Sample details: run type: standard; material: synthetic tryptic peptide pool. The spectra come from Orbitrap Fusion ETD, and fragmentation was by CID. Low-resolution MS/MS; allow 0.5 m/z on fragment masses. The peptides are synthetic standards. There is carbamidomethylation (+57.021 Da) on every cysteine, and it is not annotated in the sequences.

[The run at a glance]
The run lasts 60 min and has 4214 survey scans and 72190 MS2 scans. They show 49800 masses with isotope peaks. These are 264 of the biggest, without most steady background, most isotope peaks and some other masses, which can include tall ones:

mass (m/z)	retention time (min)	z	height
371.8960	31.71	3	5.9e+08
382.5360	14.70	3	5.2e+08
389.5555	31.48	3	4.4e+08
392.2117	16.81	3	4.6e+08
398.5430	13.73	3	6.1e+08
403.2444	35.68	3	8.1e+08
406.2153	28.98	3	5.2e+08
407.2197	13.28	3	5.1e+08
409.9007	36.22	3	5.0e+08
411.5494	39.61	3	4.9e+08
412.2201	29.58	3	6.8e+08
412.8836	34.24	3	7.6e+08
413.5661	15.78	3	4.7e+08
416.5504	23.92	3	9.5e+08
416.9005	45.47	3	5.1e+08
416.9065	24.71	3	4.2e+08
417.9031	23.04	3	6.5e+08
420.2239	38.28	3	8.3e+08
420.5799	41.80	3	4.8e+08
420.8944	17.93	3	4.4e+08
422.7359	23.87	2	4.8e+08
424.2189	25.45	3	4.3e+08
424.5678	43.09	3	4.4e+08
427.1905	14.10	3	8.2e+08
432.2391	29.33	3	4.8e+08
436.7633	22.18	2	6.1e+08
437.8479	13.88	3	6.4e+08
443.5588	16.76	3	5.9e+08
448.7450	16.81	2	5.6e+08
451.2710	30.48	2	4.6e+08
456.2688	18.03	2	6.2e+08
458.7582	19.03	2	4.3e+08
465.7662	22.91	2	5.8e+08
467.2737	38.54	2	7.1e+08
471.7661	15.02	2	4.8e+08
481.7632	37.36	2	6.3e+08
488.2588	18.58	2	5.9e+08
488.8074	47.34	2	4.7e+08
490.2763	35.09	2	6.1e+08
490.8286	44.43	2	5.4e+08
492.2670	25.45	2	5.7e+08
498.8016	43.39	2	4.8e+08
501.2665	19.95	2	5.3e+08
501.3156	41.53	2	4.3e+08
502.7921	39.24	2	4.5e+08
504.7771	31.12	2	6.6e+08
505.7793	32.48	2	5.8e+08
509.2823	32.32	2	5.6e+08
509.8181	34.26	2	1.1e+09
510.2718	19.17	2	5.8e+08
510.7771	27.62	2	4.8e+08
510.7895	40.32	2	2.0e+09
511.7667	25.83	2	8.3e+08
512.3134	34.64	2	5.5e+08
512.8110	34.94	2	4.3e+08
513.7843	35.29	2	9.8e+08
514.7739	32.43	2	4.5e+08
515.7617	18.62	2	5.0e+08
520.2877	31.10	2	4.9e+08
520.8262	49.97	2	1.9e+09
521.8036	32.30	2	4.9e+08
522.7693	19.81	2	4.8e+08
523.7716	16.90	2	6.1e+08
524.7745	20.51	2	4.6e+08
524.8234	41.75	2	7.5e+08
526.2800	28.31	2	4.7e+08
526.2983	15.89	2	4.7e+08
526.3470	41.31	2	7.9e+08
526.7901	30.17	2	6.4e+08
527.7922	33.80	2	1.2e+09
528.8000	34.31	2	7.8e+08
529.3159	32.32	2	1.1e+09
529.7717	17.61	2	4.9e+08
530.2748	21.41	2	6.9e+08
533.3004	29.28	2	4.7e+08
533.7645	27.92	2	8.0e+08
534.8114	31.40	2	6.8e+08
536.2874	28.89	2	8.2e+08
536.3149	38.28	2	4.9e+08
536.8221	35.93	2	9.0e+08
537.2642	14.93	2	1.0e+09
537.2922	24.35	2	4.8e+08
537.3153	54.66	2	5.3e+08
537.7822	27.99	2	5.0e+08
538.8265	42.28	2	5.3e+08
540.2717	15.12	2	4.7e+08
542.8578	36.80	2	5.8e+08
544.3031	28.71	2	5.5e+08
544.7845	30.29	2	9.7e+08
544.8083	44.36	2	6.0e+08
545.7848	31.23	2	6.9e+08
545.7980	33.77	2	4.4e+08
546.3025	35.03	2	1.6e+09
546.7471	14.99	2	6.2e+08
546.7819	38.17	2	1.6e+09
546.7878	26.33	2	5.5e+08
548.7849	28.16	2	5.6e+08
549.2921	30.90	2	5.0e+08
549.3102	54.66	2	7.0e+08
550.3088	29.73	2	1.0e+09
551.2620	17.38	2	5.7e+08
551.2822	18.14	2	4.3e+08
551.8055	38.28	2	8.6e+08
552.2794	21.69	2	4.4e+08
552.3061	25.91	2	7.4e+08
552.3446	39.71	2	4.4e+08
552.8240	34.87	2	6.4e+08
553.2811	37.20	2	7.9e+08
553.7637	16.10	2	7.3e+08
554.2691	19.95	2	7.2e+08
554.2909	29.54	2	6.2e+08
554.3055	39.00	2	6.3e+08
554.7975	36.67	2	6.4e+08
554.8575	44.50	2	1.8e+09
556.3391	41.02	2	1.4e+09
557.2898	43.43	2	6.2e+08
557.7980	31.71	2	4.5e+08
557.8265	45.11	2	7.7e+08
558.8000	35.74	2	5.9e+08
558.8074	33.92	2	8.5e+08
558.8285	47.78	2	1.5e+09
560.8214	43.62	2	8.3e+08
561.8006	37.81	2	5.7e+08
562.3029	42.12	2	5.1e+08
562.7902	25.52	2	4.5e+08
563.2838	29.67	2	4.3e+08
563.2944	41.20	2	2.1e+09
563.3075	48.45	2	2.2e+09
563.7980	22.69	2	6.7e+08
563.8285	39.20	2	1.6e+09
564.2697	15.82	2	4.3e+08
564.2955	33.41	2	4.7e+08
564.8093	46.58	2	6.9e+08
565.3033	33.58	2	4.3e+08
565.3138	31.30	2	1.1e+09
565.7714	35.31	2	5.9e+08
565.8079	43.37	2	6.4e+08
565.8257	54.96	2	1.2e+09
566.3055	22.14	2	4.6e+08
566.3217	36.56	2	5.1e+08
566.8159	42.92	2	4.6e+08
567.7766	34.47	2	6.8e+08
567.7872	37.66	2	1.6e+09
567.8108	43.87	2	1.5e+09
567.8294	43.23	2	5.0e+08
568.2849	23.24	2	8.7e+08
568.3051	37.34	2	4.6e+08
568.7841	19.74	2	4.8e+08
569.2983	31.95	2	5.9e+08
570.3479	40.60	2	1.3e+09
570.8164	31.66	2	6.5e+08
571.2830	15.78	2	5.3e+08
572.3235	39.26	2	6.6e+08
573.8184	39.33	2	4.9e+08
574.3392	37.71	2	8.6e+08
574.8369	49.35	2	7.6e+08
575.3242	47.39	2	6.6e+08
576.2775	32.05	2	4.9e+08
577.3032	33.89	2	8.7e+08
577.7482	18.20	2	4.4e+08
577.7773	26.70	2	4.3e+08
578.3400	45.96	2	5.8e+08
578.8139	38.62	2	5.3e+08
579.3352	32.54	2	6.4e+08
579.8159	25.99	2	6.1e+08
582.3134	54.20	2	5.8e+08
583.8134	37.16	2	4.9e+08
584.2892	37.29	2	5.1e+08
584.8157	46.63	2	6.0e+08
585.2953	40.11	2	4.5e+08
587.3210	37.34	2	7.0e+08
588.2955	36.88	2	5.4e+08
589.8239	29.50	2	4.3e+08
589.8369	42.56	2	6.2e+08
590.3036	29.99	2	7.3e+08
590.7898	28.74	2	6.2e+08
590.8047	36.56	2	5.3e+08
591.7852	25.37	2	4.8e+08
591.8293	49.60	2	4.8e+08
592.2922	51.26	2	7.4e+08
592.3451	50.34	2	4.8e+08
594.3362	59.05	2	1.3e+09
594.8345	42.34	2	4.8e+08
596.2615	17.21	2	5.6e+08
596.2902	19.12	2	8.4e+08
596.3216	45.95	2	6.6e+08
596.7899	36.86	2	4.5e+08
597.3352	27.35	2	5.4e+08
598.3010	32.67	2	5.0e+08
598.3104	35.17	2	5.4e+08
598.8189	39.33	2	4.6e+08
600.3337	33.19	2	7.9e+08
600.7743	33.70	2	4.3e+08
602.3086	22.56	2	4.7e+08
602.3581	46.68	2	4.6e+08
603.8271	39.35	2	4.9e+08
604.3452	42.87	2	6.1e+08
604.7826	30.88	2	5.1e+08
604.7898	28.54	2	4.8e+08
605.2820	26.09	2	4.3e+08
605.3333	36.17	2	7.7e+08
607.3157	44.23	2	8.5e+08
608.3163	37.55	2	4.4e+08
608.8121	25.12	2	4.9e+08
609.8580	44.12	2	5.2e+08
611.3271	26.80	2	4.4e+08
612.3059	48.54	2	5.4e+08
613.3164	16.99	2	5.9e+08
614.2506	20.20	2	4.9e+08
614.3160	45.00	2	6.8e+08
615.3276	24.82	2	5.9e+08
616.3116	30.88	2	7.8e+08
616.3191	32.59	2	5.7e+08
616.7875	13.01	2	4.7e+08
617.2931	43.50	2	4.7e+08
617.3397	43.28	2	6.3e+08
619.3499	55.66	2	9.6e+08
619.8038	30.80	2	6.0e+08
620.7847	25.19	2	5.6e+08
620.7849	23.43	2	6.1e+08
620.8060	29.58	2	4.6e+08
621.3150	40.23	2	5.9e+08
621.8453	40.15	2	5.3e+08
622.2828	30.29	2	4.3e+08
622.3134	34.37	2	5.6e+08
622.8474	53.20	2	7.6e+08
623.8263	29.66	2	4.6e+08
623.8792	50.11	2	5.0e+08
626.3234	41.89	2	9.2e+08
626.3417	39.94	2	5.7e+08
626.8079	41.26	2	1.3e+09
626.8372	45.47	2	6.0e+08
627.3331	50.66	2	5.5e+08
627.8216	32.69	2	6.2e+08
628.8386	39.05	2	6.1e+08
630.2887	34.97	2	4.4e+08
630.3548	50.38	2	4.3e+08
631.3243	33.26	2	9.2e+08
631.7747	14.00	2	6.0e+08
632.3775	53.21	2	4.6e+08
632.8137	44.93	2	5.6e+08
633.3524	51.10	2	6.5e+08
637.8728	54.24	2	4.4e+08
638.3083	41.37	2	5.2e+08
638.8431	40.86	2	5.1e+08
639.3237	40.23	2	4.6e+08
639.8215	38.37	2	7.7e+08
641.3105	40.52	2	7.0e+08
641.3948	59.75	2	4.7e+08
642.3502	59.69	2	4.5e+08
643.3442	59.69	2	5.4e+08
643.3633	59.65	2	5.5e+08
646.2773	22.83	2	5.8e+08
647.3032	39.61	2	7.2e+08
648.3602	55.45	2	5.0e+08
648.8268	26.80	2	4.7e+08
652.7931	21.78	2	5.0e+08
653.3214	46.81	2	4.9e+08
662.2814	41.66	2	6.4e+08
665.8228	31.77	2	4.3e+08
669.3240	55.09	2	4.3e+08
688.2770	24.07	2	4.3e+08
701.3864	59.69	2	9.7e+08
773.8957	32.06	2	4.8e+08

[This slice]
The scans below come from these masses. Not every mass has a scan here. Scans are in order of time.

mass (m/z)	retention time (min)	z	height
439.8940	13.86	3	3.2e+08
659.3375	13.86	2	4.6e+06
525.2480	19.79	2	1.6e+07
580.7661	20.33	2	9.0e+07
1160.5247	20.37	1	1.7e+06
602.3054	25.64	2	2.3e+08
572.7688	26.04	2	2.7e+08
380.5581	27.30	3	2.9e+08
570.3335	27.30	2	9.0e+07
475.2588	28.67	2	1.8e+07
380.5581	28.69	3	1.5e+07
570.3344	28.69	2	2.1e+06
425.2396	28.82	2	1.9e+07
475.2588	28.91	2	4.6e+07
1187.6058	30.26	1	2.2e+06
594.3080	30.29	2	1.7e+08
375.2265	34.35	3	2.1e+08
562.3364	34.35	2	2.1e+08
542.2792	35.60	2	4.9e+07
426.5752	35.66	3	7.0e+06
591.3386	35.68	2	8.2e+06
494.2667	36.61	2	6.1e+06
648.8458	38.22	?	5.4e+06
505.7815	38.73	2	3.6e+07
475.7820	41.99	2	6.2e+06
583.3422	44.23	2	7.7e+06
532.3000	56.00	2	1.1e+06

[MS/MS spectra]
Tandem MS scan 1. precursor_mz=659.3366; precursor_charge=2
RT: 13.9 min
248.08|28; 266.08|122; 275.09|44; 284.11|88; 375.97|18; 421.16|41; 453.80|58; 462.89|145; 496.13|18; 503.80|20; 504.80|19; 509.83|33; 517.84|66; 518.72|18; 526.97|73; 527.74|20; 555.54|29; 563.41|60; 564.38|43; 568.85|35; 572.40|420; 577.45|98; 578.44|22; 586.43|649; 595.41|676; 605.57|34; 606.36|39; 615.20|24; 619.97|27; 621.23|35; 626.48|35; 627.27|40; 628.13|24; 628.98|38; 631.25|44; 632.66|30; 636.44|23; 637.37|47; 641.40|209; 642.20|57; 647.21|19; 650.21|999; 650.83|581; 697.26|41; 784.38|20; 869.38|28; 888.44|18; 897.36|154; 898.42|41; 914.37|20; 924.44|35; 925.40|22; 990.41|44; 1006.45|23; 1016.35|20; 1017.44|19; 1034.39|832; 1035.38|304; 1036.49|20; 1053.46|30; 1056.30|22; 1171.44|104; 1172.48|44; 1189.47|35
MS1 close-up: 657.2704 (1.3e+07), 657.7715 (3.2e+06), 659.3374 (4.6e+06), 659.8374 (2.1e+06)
Fragment annotation: 284.11 is y2 +HK; 421.16 is y3 +H; 621.23 is y5 +SL; 924.44 is y7 +FR; 462.89 is y7^2; 1053.46 is y8 +E; 697.26 is b5; 784.38 is b6 +S; 897.36 is b7 +L; 1034.39 is b8 +H; 1171.44 is b9 +H; 586.43 is b9^2; 266.08 is y2-H2O; 869.38 is a7; 1006.45 is a8; 577.45 is b9-H2O^2 or y9^2; 650.21 is prec-H2O^2; 898.42 is b7 M+1; 925.40 is y7 M+1; 1035.38 is b8 M+1; 1172.48 is b9 M+1
Interpretation: YTEFRSLHHK
Est. probability: 99%

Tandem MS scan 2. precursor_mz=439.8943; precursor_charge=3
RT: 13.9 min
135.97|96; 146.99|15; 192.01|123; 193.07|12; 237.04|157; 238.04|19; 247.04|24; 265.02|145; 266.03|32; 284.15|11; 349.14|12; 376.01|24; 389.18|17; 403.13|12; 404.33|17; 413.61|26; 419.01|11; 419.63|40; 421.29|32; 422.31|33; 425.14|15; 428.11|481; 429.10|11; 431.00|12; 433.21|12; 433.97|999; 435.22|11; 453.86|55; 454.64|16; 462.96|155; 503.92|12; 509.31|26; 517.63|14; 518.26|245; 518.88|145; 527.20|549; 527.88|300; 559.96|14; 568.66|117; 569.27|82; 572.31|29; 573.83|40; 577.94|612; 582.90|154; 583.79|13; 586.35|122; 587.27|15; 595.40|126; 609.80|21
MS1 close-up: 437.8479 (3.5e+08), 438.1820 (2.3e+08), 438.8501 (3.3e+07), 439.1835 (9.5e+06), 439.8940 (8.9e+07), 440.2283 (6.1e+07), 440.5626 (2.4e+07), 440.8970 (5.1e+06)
The same neutral mass as scan 1, in a different charge state and at about the same time. Recurring here: scan 1's b9^2, y3 and y7^2.
Fragment annotation: 421.29 is y3 +HHK; 462.96 is y7^2; 527.20 is y8^2 +E; 577.94 is y9^2 +T; 265.02 is b2 +YT; 586.35 is b9^2; 453.86 is y7-H2O^2; 247.04 is b2-H2O; 376.01 is b3-H2O; 237.04 is a2; 569.27 is y9-NH3^2 or y9-H2O^2; 433.97 is prec-H2O^3; 135.97 is imm(Y)
Interpretation: YTEFRSLHHK
Est. probability: 99%

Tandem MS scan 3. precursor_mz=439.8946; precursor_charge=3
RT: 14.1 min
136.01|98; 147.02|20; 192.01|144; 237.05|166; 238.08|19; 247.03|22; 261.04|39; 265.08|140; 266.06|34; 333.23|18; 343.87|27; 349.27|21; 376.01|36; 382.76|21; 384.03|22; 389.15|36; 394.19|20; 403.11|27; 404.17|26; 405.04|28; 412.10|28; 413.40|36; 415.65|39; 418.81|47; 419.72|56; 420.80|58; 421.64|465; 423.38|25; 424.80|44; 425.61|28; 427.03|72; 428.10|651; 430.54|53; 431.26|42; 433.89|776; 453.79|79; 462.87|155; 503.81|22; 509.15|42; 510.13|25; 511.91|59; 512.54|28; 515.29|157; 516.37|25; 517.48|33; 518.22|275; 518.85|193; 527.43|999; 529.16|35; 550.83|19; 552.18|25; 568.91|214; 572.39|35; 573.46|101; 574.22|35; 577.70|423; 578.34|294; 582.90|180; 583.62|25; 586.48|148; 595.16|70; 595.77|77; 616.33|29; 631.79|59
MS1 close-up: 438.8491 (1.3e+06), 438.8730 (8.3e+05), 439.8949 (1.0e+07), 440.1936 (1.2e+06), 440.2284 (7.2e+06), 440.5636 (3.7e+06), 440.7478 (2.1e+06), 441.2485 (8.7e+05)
The same precursor as scan 2 and at about the same time. Shared peaks include that scan's b2, b9^2, y7^2, y8^2 and y9^2.
Fragment annotation: 147.02 is y1 +K; 462.87 is y7^2; 527.43 is y8^2 +E; 577.70 is y9^2 +T; 265.08 is b2 +YT; 394.19 is b3 +E; 586.48 is b9^2; 568.91 is y9-H2O^2; 237.05 is a2; 518.22 is b8^2 or y8-H2O^2; 433.89 is prec-H2O^3; 136.01 is imm(Y)
Interpretation: YTEFRSLHHK
Est. probability: 99%

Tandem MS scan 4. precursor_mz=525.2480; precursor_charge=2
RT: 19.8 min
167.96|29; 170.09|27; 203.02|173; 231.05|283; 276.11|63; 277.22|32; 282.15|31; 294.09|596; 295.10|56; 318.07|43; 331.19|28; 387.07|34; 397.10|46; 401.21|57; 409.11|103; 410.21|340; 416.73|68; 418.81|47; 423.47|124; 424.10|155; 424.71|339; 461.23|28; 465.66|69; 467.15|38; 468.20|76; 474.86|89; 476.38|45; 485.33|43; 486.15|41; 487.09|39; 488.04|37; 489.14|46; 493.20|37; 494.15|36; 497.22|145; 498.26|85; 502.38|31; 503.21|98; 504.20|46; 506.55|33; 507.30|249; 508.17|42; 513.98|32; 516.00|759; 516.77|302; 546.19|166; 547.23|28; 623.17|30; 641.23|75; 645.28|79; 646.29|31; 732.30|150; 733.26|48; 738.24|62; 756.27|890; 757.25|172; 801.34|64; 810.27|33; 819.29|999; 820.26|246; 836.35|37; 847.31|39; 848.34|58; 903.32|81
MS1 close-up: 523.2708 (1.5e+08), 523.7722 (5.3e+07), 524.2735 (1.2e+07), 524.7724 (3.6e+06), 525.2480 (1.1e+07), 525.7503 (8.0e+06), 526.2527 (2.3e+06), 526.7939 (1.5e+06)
Fragment annotation: 294.09 is y2 +FK; 409.11 is y3 +D; 546.19 is y4 +H; 645.28 is y5 +V; 732.30 is y6 +S; 819.29 is y7 +S; 410.21 is y7^2; 474.86 is y8^2 +E; 231.05 is b2 +TE; 318.07 is b3 +S; 504.20 is b5 +SV; 641.23 is b6 +H; 756.27 is b7 +D; 903.32 is b8 +F; 276.11 is y2-H2O; 801.34 is y7-H2O; 387.07 is b4-H2O; 623.17 is b6-H2O; 738.24 is b7-H2O; 203.02 is a2; 516.00 is prec-H2O^2; 547.23 is y4 M+1; 646.29 is y5 M+1; 733.26 is y6 M+1; 757.25 is b7 M+1; 820.26 is y7 M+1
Interpretation: TESSVHDFK
Est. probability: 99%

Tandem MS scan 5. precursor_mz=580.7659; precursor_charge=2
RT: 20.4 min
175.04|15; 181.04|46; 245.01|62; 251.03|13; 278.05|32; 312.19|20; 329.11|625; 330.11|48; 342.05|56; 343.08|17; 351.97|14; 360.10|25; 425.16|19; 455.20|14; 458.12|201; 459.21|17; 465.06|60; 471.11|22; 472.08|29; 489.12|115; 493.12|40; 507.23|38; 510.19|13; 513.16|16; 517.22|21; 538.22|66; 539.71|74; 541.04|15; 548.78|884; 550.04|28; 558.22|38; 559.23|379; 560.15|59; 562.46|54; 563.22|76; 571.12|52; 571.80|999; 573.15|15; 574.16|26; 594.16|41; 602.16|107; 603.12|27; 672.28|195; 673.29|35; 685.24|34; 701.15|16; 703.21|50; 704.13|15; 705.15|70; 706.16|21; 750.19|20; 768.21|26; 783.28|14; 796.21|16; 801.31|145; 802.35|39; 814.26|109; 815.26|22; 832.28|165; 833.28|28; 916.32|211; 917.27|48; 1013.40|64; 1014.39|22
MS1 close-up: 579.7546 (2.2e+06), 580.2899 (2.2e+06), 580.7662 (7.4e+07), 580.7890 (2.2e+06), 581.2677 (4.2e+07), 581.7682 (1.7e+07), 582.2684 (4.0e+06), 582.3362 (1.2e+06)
Fragment annotation: 175.04 is y1 +R; 329.11 is y3 +PG; 458.12 is y4 +E; 559.23 is y5 +T; 672.28 is y6 +L; 801.31 is y7 +E; 916.32 is y8 +D; 1013.40 is y9 +P; 507.23 is y9^2; 245.01 is b2 +M[Oxidation]P; 360.10 is b3 +D; 489.12 is b4 +E; 602.16 is b5 +L; 703.21 is b6 +T; 832.28 is b7 +E; 342.05 is b3-H2O; 471.11 is b4-H2O; 685.24 is b6-H2O; 814.26 is b7-H2O; 574.16 is a5; 571.80 is prec-H2O^2; 459.21 is y4 M+1; 560.15 is y5 M+1; 603.12 is b5 M+1; 673.29 is y6 M+1; 704.13 is b6 M+1; 802.35 is y7 M+1; 815.26 is b7-H2O M+1; 833.28 is b7 M+1; 917.27 is y8 M+1; 1014.39 is y9 M+1
Interpretation: M[Oxidation]PDELTEPGR
Est. probability: 99%

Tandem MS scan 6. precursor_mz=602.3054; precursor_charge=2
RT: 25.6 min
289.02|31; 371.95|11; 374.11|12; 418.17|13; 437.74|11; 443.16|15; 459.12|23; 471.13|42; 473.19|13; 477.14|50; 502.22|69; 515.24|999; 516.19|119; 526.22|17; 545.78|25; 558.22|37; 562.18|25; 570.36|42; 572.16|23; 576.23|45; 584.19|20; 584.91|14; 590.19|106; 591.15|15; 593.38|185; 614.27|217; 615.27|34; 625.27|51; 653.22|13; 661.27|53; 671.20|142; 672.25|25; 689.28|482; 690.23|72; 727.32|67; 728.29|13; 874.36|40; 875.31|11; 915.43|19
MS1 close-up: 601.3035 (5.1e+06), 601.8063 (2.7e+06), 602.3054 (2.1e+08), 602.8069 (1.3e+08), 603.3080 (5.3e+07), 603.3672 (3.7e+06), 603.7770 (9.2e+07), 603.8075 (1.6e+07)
Fragment annotation: 289.02 is y2 +NR; 418.17 is y3 +E; 515.24 is y4 +P; 614.27 is y5 +V; 727.32 is y6 +I; 874.36 is y7 +M[Oxidation]; 502.22 is y8^2 +E; 545.78 is y9^2 +S; 477.14 is b4; 590.19 is b5 +I; 689.28 is b6 +V; 915.43 is b8 +PE; 459.12 is b4-H2O; 572.16 is b5-H2O; 671.20 is b6-H2O; 562.18 is a5; 661.27 is a6; 593.38 is prec-H2O^2; 516.19 is y4 M+1; 591.15 is b5 M+1; 615.27 is y5 M+1; 672.25 is b6-H2O M+1; 690.23 is b6 M+1; 728.29 is y6 M+1; 875.31 is y7 M+1
Interpretation: LSEM[Oxidation]IVPENR
Est. probability: 99%

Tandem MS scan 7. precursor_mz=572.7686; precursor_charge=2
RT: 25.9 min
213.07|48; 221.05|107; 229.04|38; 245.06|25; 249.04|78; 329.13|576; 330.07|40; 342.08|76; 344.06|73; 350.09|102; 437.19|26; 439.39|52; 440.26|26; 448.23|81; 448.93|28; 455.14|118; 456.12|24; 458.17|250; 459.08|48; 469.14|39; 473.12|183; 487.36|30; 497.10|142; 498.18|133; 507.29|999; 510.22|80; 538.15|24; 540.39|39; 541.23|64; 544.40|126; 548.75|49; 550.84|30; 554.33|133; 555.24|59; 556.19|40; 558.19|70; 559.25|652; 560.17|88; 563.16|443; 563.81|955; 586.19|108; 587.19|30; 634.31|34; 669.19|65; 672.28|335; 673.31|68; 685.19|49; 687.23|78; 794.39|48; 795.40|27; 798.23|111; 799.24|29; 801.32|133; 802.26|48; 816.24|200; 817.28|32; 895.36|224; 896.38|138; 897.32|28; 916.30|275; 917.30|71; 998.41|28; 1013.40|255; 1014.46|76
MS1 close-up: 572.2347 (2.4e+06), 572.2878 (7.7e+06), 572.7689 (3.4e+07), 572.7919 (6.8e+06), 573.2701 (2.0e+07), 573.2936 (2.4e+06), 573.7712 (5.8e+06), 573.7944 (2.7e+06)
Compared with scan 5, this peptide measures about 15.99 Da lighter. Recurring here: scan 5's y3, y4, y5, y6, y7, y8, y9 and y9^2. Moved by the same mass: scan 5's b2 to 229.04, b3 to 344.06, b4 to 473.12, b5 to 586.19, b6 to 687.23.
Fragment annotation: 329.13 is y3 +PGR; 458.17 is y4 +E; 559.25 is y5 +T; 672.28 is y6 +L; 801.32 is y7 +E; 916.30 is y8 +D; 1013.40 is y9 +P; 507.29 is y9^2; 229.04 is b2 +MP; 344.06 is b3 +D; 473.12 is b4 +E; 586.19 is b5 +L; 687.23 is b6 +T; 816.24 is b7 +E; 541.23 is y5-H2O; 455.14 is b4-H2O; 669.19 is b6-H2O; 798.23 is b7-H2O; 895.36 is b8-H2O; 558.19 is a5; 563.81 is prec-H2O^2; 459.08 is y4 M+1; 560.17 is y5 M+1; 587.19 is b5 M+1; 673.31 is y6 M+1; 799.24 is b7-H2O M+1; 802.26 is y7 M+1; 817.28 is b7 M+1; 896.38 is b8-H2O M+1; 917.30 is y8 M+1; 1014.46 is y9 M+1
Interpretation: MPDELTEPGR
Est. probability: 99%

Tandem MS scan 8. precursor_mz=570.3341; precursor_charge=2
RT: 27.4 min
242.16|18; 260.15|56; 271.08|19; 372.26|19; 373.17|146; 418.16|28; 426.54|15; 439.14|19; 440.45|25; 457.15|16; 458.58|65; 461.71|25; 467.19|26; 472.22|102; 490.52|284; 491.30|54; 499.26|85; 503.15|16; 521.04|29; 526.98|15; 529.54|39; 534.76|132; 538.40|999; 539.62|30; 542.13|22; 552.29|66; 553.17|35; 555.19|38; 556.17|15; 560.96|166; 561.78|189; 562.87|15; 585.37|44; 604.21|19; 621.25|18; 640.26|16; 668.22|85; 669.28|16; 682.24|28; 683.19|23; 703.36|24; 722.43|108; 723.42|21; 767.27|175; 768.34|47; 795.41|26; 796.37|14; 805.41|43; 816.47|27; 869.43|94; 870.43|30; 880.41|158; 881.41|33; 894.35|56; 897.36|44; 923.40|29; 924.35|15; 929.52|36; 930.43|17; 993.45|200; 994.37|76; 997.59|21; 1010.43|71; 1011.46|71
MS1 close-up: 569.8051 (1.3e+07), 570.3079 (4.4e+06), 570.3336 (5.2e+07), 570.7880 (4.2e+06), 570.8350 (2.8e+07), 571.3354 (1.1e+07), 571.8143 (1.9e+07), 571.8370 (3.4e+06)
Fragment annotation: 260.15 is y2 +LK; 373.17 is y3 +L; 472.22 is y4 +V; 585.37 is y5 +L; 722.43 is y6 +H; 869.43 is y7 +M[Oxidation]; 997.59 is y8 +Q; 499.26 is y8^2; 534.76 is y9^2 +A; 271.08 is b3 +AAQ; 418.16 is b4 +M[Oxidation]; 555.19 is b5 +H; 668.22 is b6 +L; 767.27 is b7 +V; 880.41 is b8 +L; 993.45 is b9 +L; 556.17 is b5 M+1; 669.28 is b6 M+1; 723.42 is y6 M+1; 768.34 is b7 M+1; 870.43 is y7 M+1; 881.41 is b8 M+1; 994.37 is b9 M+1
Interpretation: AAQM[Oxidation]HLVLLK
Est. probability: 99%

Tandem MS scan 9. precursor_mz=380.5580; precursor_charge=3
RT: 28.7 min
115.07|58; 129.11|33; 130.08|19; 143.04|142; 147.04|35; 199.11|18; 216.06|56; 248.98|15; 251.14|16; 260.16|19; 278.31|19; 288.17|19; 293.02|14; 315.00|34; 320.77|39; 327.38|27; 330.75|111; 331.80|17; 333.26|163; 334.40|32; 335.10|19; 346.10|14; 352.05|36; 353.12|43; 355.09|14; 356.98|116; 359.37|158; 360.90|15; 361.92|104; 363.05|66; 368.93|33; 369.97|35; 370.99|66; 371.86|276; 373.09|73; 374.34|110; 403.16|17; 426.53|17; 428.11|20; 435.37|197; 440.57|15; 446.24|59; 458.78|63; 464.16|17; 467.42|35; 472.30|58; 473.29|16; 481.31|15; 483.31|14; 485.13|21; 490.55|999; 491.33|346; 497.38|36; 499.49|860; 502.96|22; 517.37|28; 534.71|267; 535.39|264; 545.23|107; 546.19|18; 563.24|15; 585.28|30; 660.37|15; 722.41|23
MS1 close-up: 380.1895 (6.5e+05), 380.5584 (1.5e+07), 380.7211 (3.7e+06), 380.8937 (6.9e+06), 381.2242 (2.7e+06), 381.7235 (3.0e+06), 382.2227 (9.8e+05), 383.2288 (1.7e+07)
Same neutral mass as scan 8, in a different charge state. Shared peaks include that scan's y4, y5, y6, y8^2 and y9^2.
Fragment annotation: 147.04 is y1 +K; 472.30 is y4 +VLL; 585.28 is y5 +L; 722.41 is y6 +H; 361.92 is y6^2; 435.37 is y7^2 +M[Oxidation]; 499.49 is y8^2 +Q; 333.26 is y8^3; 534.71 is y9^2 +A; 356.98 is y9^3; 143.04 is b2 +AA; 497.38 is b9^2; 129.11 is y1-H2O; 115.07 is a2; 473.29 is y4 M+1
Interpretation: AAQM[Oxidation]HLVLLK
Est. probability: 99%

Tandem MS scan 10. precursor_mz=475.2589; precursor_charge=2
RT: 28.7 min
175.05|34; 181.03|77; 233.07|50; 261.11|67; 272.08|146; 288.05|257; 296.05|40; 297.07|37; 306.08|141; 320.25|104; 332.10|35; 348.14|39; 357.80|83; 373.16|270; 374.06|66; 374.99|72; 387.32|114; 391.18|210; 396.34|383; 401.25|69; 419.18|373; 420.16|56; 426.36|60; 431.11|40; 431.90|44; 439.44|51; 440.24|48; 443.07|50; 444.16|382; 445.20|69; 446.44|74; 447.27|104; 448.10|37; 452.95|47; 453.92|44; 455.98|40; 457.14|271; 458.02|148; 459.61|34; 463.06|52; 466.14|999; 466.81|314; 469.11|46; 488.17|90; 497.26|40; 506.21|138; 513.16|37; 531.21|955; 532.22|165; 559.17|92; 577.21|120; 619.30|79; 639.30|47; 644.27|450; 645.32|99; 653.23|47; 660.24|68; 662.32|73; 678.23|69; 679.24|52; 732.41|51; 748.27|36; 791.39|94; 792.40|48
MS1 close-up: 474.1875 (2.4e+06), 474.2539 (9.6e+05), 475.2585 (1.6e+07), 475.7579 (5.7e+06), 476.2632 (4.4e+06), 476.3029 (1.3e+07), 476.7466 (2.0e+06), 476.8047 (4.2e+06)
Fragment annotation: 175.05 is y1 +R; 272.08 is y2 +P; 373.16 is y3 +T; 444.16 is y4 +A; 531.21 is y5 +S; 644.27 is y6 +L; 791.39 is y7 +F; 396.34 is y7^2; 306.08 is b3 +ASF; 419.18 is b4 +L; 506.21 is b5 +S; 577.21 is b6 +A; 678.23 is b7 +T; 513.16 is y5-H2O; 387.32 is y7-H2O^2; 288.05 is b3-H2O; 401.25 is b4-H2O; 488.17 is b5-H2O; 559.17 is b6-H2O; 660.24 is b7-H2O; 391.18 is a4; 466.14 is prec-H2O^2; 374.06 is y3 M+1; 420.16 is b4 M+1; 445.20 is y4 M+1; 532.22 is y5 M+1; 645.32 is y6 M+1; 792.40 is y7 M+1
Interpretation: ASFLSATPR
Est. probability: 99%

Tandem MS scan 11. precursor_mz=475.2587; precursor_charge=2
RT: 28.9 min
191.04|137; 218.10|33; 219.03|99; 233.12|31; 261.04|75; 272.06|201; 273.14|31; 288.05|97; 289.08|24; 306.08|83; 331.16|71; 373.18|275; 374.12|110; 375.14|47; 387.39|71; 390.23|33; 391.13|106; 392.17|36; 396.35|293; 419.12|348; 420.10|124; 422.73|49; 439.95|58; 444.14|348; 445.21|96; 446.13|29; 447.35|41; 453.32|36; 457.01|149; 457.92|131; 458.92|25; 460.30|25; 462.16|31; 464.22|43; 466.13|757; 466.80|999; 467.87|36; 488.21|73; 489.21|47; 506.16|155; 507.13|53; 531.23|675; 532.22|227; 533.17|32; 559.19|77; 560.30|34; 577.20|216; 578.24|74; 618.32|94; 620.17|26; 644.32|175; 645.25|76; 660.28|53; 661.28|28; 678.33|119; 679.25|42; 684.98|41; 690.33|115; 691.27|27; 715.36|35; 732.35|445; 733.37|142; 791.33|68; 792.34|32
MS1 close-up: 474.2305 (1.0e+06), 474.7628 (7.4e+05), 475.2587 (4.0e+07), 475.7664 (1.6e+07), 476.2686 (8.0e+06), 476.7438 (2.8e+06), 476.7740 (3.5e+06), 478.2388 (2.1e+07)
The same precursor as scan 10 and at about the same time. Recurring here: that scan's b7, y2, y3, y4, y5, y6, y7 and y7^2.
Fragment annotation: 272.06 is y2 +PR; 373.18 is y3 +T; 444.14 is y4 +A; 531.23 is y5 +S; 644.32 is y6 +L; 791.33 is y7 +F; 396.35 is y7^2; 306.08 is b3 +ASF; 419.12 is b4 +L; 506.16 is b5 +S; 577.20 is b6 +A; 678.33 is b7 +T; 288.05 is b3-H2O; 488.21 is b5-H2O; 559.19 is b6-H2O; 660.28 is b7-H2O; 391.13 is a4; 466.13 is prec-H2O^2; 420.10 is b4 M+1; 445.21 is y4 M+1; 507.13 is b5 M+1; 532.22 is y5 M+1; 560.30 is b6-H2O M+1; 578.24 is b6 M+1; 645.25 is y6 M+1; 661.28 is b7-H2O M+1; 679.25 is b7 M+1; 792.34 is y7 M+1
Interpretation: ASFLSATPR
Est. probability: 99%

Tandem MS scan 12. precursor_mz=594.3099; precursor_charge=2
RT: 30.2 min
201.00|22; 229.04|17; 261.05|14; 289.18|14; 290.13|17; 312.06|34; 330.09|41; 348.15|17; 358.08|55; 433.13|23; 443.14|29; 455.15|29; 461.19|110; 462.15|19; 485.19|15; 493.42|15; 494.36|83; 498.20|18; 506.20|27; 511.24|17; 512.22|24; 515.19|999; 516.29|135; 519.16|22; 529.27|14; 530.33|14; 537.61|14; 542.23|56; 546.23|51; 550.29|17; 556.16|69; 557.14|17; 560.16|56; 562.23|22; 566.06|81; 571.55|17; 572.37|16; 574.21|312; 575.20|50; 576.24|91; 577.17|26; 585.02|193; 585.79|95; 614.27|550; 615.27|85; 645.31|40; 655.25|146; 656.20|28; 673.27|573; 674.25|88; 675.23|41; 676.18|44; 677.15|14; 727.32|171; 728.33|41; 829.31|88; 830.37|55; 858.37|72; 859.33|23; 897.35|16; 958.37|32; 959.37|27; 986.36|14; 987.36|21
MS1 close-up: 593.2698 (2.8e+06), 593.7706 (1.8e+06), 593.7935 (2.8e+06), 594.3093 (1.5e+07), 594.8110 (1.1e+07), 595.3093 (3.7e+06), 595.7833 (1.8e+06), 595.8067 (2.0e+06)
Relative to scan 6, this peptide measures about 15.99 Da lighter. Shared peaks include that scan's y4, y5 and y6. Moved by the same mass, divided by the ion's charge: scan 6's b4 to 461.19, b5 to 574.21, b6 to 673.27, y7 to 858.37, y8^2 to 494.36.
Fragment annotation: 515.19 is y4; 614.27 is y5 +V; 727.32 is y6 +I; 858.37 is y7 +M; 987.36 is y8 +E; 494.36 is y8^2; 201.00 is b2 +LS; 330.09 is b3 +E; 461.19 is b4 +M; 574.21 is b5 +I; 673.27 is b6 +V; 312.06 is b3-H2O; 443.14 is b4-H2O; 556.16 is b5-H2O; 655.25 is b6-H2O; 433.13 is a4; 546.23 is a5; 645.31 is a6; 585.02 is prec-H2O^2; 462.15 is b4 M+1; 516.29 is y4 M+1; 557.14 is b5-H2O M+1; 575.20 is b5 M+1; 615.27 is y5 M+1; 656.20 is b6-H2O M+1; 674.25 is b6 M+1; 728.33 is y6 M+1; 859.33 is y7 M+1
Interpretation: LSEMIVPENR
Est. probability: 99%

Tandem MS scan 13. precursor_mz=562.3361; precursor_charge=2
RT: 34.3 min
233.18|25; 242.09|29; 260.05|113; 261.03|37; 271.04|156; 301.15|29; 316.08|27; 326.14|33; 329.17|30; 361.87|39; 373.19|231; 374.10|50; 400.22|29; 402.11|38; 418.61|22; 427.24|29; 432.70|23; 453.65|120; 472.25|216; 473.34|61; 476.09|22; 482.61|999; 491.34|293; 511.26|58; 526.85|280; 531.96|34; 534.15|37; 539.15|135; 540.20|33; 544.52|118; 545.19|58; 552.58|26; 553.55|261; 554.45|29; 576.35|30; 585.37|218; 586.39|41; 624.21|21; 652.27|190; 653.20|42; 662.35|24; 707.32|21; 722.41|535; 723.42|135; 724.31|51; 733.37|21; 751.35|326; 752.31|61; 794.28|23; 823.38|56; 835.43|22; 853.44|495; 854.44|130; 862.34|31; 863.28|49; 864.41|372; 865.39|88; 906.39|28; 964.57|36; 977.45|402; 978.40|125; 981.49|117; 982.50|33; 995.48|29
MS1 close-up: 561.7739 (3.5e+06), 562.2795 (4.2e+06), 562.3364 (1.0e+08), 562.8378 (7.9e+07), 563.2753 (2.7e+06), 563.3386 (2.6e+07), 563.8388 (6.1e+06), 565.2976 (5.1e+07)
Compared with scan 9, this peptide measures about 15.99 Da lighter. The peaks in common include that scan's y4, y5 and y6. Shifted by that mass, divided by the ion's charge: scan 9's y7^2 to 427.24, y8^2 to 491.34, y9^2 to 526.85.
Fragment annotation: 260.05 is y2 +LK; 373.19 is y3 +L; 472.25 is y4 +V; 585.37 is y5 +L; 722.41 is y6 +H; 853.44 is y7 +M; 427.24 is y7^2; 981.49 is y8 +Q; 491.34 is y8^2; 526.85 is y9^2 +A; 271.04 is b3 +AAQ; 402.11 is b4 +M; 539.15 is b5 +H; 652.27 is b6 +L; 751.35 is b7 +V; 864.41 is b8 +L; 977.45 is b9 +L; 242.09 is y2-H2O; 835.43 is y7-H2O; 964.57 is y8-NH3; 733.37 is b7-H2O; 624.21 is a6; 553.55 is prec-H2O^2; 473.34 is y4 M+1; 540.20 is b5 M+1; 586.39 is y5 M+1; 653.20 is b6 M+1; 723.42 is y6 M+1; 752.31 is b7 M+1; 854.44 is y7 M+1; 865.39 is b8 M+1; 978.40 is b9 M+1; 982.50 is y8 M+1
Interpretation: AAQMHLVLLK
Est. probability: 99%

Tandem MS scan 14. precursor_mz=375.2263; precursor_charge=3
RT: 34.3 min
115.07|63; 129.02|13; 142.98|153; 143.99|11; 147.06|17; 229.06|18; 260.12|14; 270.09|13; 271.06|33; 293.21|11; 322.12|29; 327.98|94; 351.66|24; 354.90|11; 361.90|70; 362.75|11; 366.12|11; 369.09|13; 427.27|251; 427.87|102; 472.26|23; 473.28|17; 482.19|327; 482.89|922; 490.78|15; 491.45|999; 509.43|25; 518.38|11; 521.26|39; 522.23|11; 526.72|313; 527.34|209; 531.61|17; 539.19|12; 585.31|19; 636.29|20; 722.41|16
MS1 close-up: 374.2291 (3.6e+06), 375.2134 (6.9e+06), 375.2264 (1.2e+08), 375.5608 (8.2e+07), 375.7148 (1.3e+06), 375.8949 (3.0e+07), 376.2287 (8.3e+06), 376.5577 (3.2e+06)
The same neutral mass as scan 13, at another charge and at about the same time. Recurring here: that scan's b3, b5, y4, y6, y7^2, y8^2 and y9^2.
Fragment annotation: 472.26 is y4; 722.41 is y6 +HL; 361.90 is y6^2; 427.27 is y7^2 +M; 491.45 is y8^2 +Q; 327.98 is y8^3; 526.72 is y9^2 +A; 351.66 is y9^3; 142.98 is b2 +AA; 271.06 is b3 +Q; 539.19 is b5 +MH; 521.26 is b5-H2O; 115.07 is a2; 522.23 is b5-H2O M+1
Interpretation: AAQMHLVLLK
Est. probability: 99%

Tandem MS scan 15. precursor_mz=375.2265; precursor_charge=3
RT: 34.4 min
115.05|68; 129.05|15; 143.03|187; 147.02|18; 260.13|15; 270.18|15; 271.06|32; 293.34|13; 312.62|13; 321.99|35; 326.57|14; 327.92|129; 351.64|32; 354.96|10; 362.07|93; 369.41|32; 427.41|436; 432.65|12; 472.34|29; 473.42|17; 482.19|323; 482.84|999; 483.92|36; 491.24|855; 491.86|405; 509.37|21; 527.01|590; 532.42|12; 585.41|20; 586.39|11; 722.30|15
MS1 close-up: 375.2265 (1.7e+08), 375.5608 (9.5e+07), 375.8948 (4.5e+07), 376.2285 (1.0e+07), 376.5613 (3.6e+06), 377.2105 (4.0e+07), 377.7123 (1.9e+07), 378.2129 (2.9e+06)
Same neutral mass as scan 13, at another charge and at about the same time. The peaks in common include that scan's b3, y4, y5, y7^2, y8^2 and y9^2.
Fragment annotation: 472.34 is y4; 585.41 is y5 +L; 362.07 is y6^2 +H; 427.41 is y7^2 +M; 491.24 is y8^2 +Q; 327.92 is y8^3; 527.01 is y9^2 +A; 351.64 is y9^3; 143.03 is b2 +AA; 271.06 is b3 +Q; 115.05 is a2; 369.41 is prec-H2O^3
Interpretation: AAQMHLVLLK
Est. probability: 99%

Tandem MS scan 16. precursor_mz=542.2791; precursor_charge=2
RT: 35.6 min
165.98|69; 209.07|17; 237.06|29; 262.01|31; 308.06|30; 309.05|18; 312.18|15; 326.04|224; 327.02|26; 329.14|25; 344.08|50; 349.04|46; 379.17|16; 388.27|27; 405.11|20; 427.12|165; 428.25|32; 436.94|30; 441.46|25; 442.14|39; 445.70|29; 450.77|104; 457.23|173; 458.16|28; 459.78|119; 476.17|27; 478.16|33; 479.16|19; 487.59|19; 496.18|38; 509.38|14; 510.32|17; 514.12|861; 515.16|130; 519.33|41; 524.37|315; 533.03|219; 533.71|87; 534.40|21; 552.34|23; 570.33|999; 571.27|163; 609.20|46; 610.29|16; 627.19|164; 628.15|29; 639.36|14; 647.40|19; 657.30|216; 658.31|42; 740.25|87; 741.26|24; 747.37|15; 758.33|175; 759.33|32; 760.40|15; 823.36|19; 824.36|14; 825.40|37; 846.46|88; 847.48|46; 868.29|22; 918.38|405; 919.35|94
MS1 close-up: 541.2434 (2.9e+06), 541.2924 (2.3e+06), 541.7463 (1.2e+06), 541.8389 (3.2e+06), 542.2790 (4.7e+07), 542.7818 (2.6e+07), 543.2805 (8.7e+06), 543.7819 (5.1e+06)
Fragment annotation: 165.98 is y1 +F; 326.04 is y2 +C; 427.12 is y3 +T; 514.12 is y4 +S; 627.19 is y5 +L; 740.25 is y6 +L; 868.29 is y7 +Q; 344.08 is b3 +KSQ; 457.23 is b4 +L; 570.33 is b5 +L; 657.30 is b6 +S; 758.33 is b7 +T; 918.38 is b8 +C; 459.78 is b8^2; 308.06 is y2-H2O; 496.18 is y4-H2O; 609.20 is y5-H2O; 552.34 is b5-H2O; 533.03 is prec-H2O^2; 428.25 is y3 M+1; 458.16 is b4 M+1; 515.16 is y4 M+1; 571.27 is b5 M+1; 610.29 is y5-H2O M+1; 628.15 is y5 M+1; 658.31 is b6 M+1; 759.33 is b7 M+1; 919.35 is b8 M+1
Interpretation: KSQLLSTCF
Est. probability: 99%

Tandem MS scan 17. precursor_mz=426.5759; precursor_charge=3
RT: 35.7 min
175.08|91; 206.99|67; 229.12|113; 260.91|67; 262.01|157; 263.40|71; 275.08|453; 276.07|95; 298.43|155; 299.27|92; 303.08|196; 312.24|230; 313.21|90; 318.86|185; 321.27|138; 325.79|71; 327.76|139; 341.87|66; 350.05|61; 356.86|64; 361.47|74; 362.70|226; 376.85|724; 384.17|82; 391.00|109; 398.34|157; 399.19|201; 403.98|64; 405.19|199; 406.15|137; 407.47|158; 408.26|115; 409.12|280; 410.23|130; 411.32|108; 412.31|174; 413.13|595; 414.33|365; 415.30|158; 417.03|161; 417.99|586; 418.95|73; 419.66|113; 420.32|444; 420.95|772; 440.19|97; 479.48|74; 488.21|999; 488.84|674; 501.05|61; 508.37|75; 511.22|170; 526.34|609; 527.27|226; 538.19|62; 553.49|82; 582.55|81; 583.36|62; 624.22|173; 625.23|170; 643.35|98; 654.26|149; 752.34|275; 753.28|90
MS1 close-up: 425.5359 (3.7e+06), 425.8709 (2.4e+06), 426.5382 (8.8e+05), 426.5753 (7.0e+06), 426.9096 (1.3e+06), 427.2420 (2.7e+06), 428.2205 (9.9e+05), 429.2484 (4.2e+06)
Fragment annotation: 175.08 is y1 +R; 312.24 is y2 +H; 413.13 is y3 +T; 206.99 is y3^2; 526.34 is y4 +I; 654.26 is y5 +Q; 327.76 is y5^2; 384.17 is y6^2 +L; 419.66 is y7^2 +A; 488.21 is y8^2 +H; 303.08 is b2 +[Delta:H(2)C(2)]-YL; 440.19 is b3 +H; 511.22 is b4 +A; 624.22 is b5 +L; 752.34 is b6 +Q; 376.85 is b6^2; 275.08 is a2; 527.27 is y4 M+1; 753.28 is b6 M+1
Interpretation: [Delta:H(2)C(2)]-YLHALQITHR
Est. probability: 85%

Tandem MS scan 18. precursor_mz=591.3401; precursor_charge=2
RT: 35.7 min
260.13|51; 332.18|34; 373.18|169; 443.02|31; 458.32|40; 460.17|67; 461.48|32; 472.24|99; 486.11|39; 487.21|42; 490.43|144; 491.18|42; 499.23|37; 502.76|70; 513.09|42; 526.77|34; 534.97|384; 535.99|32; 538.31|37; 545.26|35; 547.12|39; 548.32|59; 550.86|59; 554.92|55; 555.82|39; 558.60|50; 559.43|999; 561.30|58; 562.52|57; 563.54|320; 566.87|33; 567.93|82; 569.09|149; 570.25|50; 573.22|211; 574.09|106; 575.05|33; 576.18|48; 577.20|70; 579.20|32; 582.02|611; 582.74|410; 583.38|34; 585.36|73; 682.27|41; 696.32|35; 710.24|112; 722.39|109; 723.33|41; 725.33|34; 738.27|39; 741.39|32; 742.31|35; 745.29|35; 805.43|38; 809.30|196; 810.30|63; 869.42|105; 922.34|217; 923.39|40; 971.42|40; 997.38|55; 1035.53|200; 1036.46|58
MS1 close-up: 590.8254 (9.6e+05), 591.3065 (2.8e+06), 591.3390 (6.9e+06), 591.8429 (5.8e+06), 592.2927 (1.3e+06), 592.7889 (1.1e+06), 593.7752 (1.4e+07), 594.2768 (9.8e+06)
Relative to scan 8, the neutral mass is about 42.01 Da heavier. Recurring here: that scan's y2, y3, y4, y5, y6, y7, y8^2 and y9^2. Moved by the same mass: that scan's b4 to 460.17, b6 to 710.24, b7 to 809.30, b8 to 922.34, b9 to 1035.53.
Fragment annotation: 260.13 is y2 +LK; 373.18 is y3 +L; 472.24 is y4 +V; 585.36 is y5 +L; 722.39 is y6 +H; 869.42 is y7 +M[Oxidation]; 499.23 is y8^2 +Q; 534.97 is y9^2 +A; 460.17 is b4; 710.24 is b6 +HL; 809.30 is b7 +V; 922.34 is b8 +L; 1035.53 is b9 +L; 443.02 is b4-NH3; 579.20 is b5-H2O; 569.09 is a5; 682.27 is a6; 582.02 is prec-H2O^2; 723.33 is y6 M+1; 810.30 is b7 M+1; 923.39 is b8 M+1; 1036.46 is b9 M+1
Interpretation: [Acetyl]-AAQM[Oxidation]HLVLLK
Est. probability: 80%

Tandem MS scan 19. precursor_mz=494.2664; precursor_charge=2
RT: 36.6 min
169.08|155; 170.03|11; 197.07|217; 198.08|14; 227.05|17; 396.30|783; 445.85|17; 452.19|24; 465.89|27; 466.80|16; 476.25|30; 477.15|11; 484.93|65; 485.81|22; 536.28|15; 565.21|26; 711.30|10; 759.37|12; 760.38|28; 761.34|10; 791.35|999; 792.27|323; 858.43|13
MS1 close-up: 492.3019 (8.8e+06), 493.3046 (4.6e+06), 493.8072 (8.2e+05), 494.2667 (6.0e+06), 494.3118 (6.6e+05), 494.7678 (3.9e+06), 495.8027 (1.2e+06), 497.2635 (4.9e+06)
Fragment annotation: 452.19 is y3 +YNR; 565.21 is y4 +L; 791.35 is y6 +PE; 396.30 is y6^2; 197.07 is b2 +PV; 536.28 is b5 +PEL; 169.08 is a2; 792.27 is y6 M+1
Interpretation: PVPELYNR
Est. probability: 98%

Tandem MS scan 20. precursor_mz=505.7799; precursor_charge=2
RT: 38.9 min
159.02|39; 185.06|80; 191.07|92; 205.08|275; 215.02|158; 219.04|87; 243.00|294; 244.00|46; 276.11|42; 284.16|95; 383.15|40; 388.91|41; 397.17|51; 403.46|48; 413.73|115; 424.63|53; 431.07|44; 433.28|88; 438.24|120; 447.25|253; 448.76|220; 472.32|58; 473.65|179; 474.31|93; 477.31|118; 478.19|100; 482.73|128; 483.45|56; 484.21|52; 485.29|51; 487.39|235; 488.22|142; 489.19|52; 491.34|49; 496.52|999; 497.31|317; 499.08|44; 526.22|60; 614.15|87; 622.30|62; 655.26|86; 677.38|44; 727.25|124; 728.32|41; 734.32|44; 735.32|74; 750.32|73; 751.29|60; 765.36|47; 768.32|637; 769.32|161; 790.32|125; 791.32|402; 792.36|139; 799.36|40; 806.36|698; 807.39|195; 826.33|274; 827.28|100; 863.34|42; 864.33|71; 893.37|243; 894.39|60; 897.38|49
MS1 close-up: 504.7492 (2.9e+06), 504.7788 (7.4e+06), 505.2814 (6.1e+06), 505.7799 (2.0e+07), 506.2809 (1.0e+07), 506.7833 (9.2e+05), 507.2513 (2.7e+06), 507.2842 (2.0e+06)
Fragment annotation: 205.08 is y2 +SV; 276.11 is y3 +A; 526.22 is y5 +HL; 655.26 is y6 +E; 768.32 is y7 +L; 897.38 is y8 +E; 243.00 is b2 +LE; 622.30 is b5 +LEH; 735.32 is b6 +L; 806.36 is b7 +A; 893.37 is b8 +S; 447.25 is b8^2; 750.32 is y7-H2O; 215.02 is a2; 496.52 is prec-H2O^2; 769.32 is y7 M+1; 807.39 is b7 M+1; 894.39 is b8 M+1
Interpretation: LELEHLASV
Est. probability: 99%

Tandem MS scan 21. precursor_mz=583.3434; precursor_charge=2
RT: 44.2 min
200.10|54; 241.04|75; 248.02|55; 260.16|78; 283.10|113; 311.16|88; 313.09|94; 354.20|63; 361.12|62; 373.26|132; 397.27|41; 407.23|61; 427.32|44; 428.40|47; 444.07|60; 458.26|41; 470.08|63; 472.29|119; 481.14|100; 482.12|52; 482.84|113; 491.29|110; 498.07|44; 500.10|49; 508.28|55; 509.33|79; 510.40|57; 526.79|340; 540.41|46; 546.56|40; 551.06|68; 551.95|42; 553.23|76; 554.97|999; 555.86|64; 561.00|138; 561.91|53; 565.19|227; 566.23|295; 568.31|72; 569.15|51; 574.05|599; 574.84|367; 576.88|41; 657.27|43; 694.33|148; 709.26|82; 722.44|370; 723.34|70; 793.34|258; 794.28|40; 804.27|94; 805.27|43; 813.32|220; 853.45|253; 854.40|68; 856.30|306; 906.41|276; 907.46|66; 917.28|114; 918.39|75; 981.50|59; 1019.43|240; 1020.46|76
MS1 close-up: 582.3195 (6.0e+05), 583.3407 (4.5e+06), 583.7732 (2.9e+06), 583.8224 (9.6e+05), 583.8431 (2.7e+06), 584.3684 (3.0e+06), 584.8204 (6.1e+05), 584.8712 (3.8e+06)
Compared with scan 15, the neutral mass is about 42.01 Da heavier. Recurring here: scan 15's y4, y8^2 and y9^2. Moved by the same mass: that scan's b3 to 313.09.
Fragment annotation: 260.16 is y2 +LK; 373.26 is y3 +L; 472.29 is y4 +V; 722.44 is y6 +HL; 853.45 is y7 +M; 981.50 is y8 +Q; 491.29 is y8^2; 526.79 is y9^2 +A; 313.09 is b3 +[Acetyl]-AAQ; 444.07 is b4 +M; 694.33 is b6 +HL; 793.34 is b7 +V; 906.41 is b8 +L; 1019.43 is b9 +L; 568.31 is y5-NH3; 553.23 is a5; 574.05 is prec-H2O^2; 723.34 is y6 M+1; 794.28 is b7 M+1; 854.40 is y7 M+1; 907.46 is b8 M+1; 1020.46 is b9 M+1
Interpretation: [Acetyl]-AAQMHLVLLK
Est. probability: 85%

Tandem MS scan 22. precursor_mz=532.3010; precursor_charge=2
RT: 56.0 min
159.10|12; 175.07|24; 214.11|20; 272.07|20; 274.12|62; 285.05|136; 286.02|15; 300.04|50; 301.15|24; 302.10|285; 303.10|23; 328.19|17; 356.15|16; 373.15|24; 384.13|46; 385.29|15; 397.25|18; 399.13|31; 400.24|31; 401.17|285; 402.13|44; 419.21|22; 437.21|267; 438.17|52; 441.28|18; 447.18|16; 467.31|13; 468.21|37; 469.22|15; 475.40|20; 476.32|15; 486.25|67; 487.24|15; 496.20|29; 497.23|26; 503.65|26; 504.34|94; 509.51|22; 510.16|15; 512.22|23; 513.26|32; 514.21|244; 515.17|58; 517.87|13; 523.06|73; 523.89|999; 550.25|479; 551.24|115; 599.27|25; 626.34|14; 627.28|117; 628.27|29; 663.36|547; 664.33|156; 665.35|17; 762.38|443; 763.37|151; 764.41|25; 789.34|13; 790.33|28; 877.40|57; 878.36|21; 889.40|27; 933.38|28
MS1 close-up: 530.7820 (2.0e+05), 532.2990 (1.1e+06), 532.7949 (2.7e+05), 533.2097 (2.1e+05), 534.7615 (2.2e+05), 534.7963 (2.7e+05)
Fragment annotation: 175.07 is y1 +R; 437.21 is y3 +YV; 550.25 is y4 +I; 663.36 is y5 +I; 762.38 is y6 +V; 877.40 is y7 +D; 302.10 is b2 +WD; 401.17 is b3 +V; 514.21 is b4 +I; 627.28 is b5 +I; 790.33 is b6 +Y; 889.40 is b7 +V; 419.21 is y3-H2O; 285.05 is b2-NH3; 384.13 is b3-NH3; 496.20 is b4-H2O; 373.15 is a3; 486.25 is a4; 599.27 is a5; 385.29 is b3-NH3 M+1; 402.13 is b3 M+1; 438.17 is y3 M+1; 515.17 is b4 M+1; 551.24 is y4 M+1; 628.27 is b5 M+1; 664.33 is y5 M+1; 763.37 is y6 M+1; 878.36 is y7 M+1
Interpretation: WDVIIYVR
Est. probability: 99%

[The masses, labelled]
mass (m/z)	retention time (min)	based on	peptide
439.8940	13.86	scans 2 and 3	YTEFRSLHHK
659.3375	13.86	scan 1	YTEFRSLHHK
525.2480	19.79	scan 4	TESSVHDFK
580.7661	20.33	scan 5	M[Oxidation]PDELTEPGR
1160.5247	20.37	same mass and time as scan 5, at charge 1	M[Oxidation]PDELTEPGR
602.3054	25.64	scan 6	LSEM[Oxidation]IVPENR
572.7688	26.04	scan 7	MPDELTEPGR
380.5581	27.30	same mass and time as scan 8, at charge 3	AAQM[Oxidation]HLVLLK
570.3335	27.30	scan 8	AAQM[Oxidation]HLVLLK
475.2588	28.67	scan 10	ASFLSATPR
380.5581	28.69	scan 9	AAQM[Oxidation]HLVLLK
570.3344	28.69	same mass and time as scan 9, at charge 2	AAQM[Oxidation]HLVLLK
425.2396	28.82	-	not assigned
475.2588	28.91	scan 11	ASFLSATPR
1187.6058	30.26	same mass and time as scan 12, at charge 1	LSEMIVPENR
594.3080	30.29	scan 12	LSEMIVPENR
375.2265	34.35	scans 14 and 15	AAQMHLVLLK
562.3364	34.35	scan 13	AAQMHLVLLK
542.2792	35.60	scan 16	KSQLLSTCF
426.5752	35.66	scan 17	[Delta:H(2)C(2)]-YLHALQITHR
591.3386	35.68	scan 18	[Acetyl]-AAQM[Oxidation]HLVLLK (uncertain)
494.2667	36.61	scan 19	PVPELYNR
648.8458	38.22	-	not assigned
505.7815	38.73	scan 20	LELEHLASV
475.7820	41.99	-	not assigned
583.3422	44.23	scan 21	[Acetyl]-AAQMHLVLLK
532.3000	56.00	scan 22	WDVIIYVR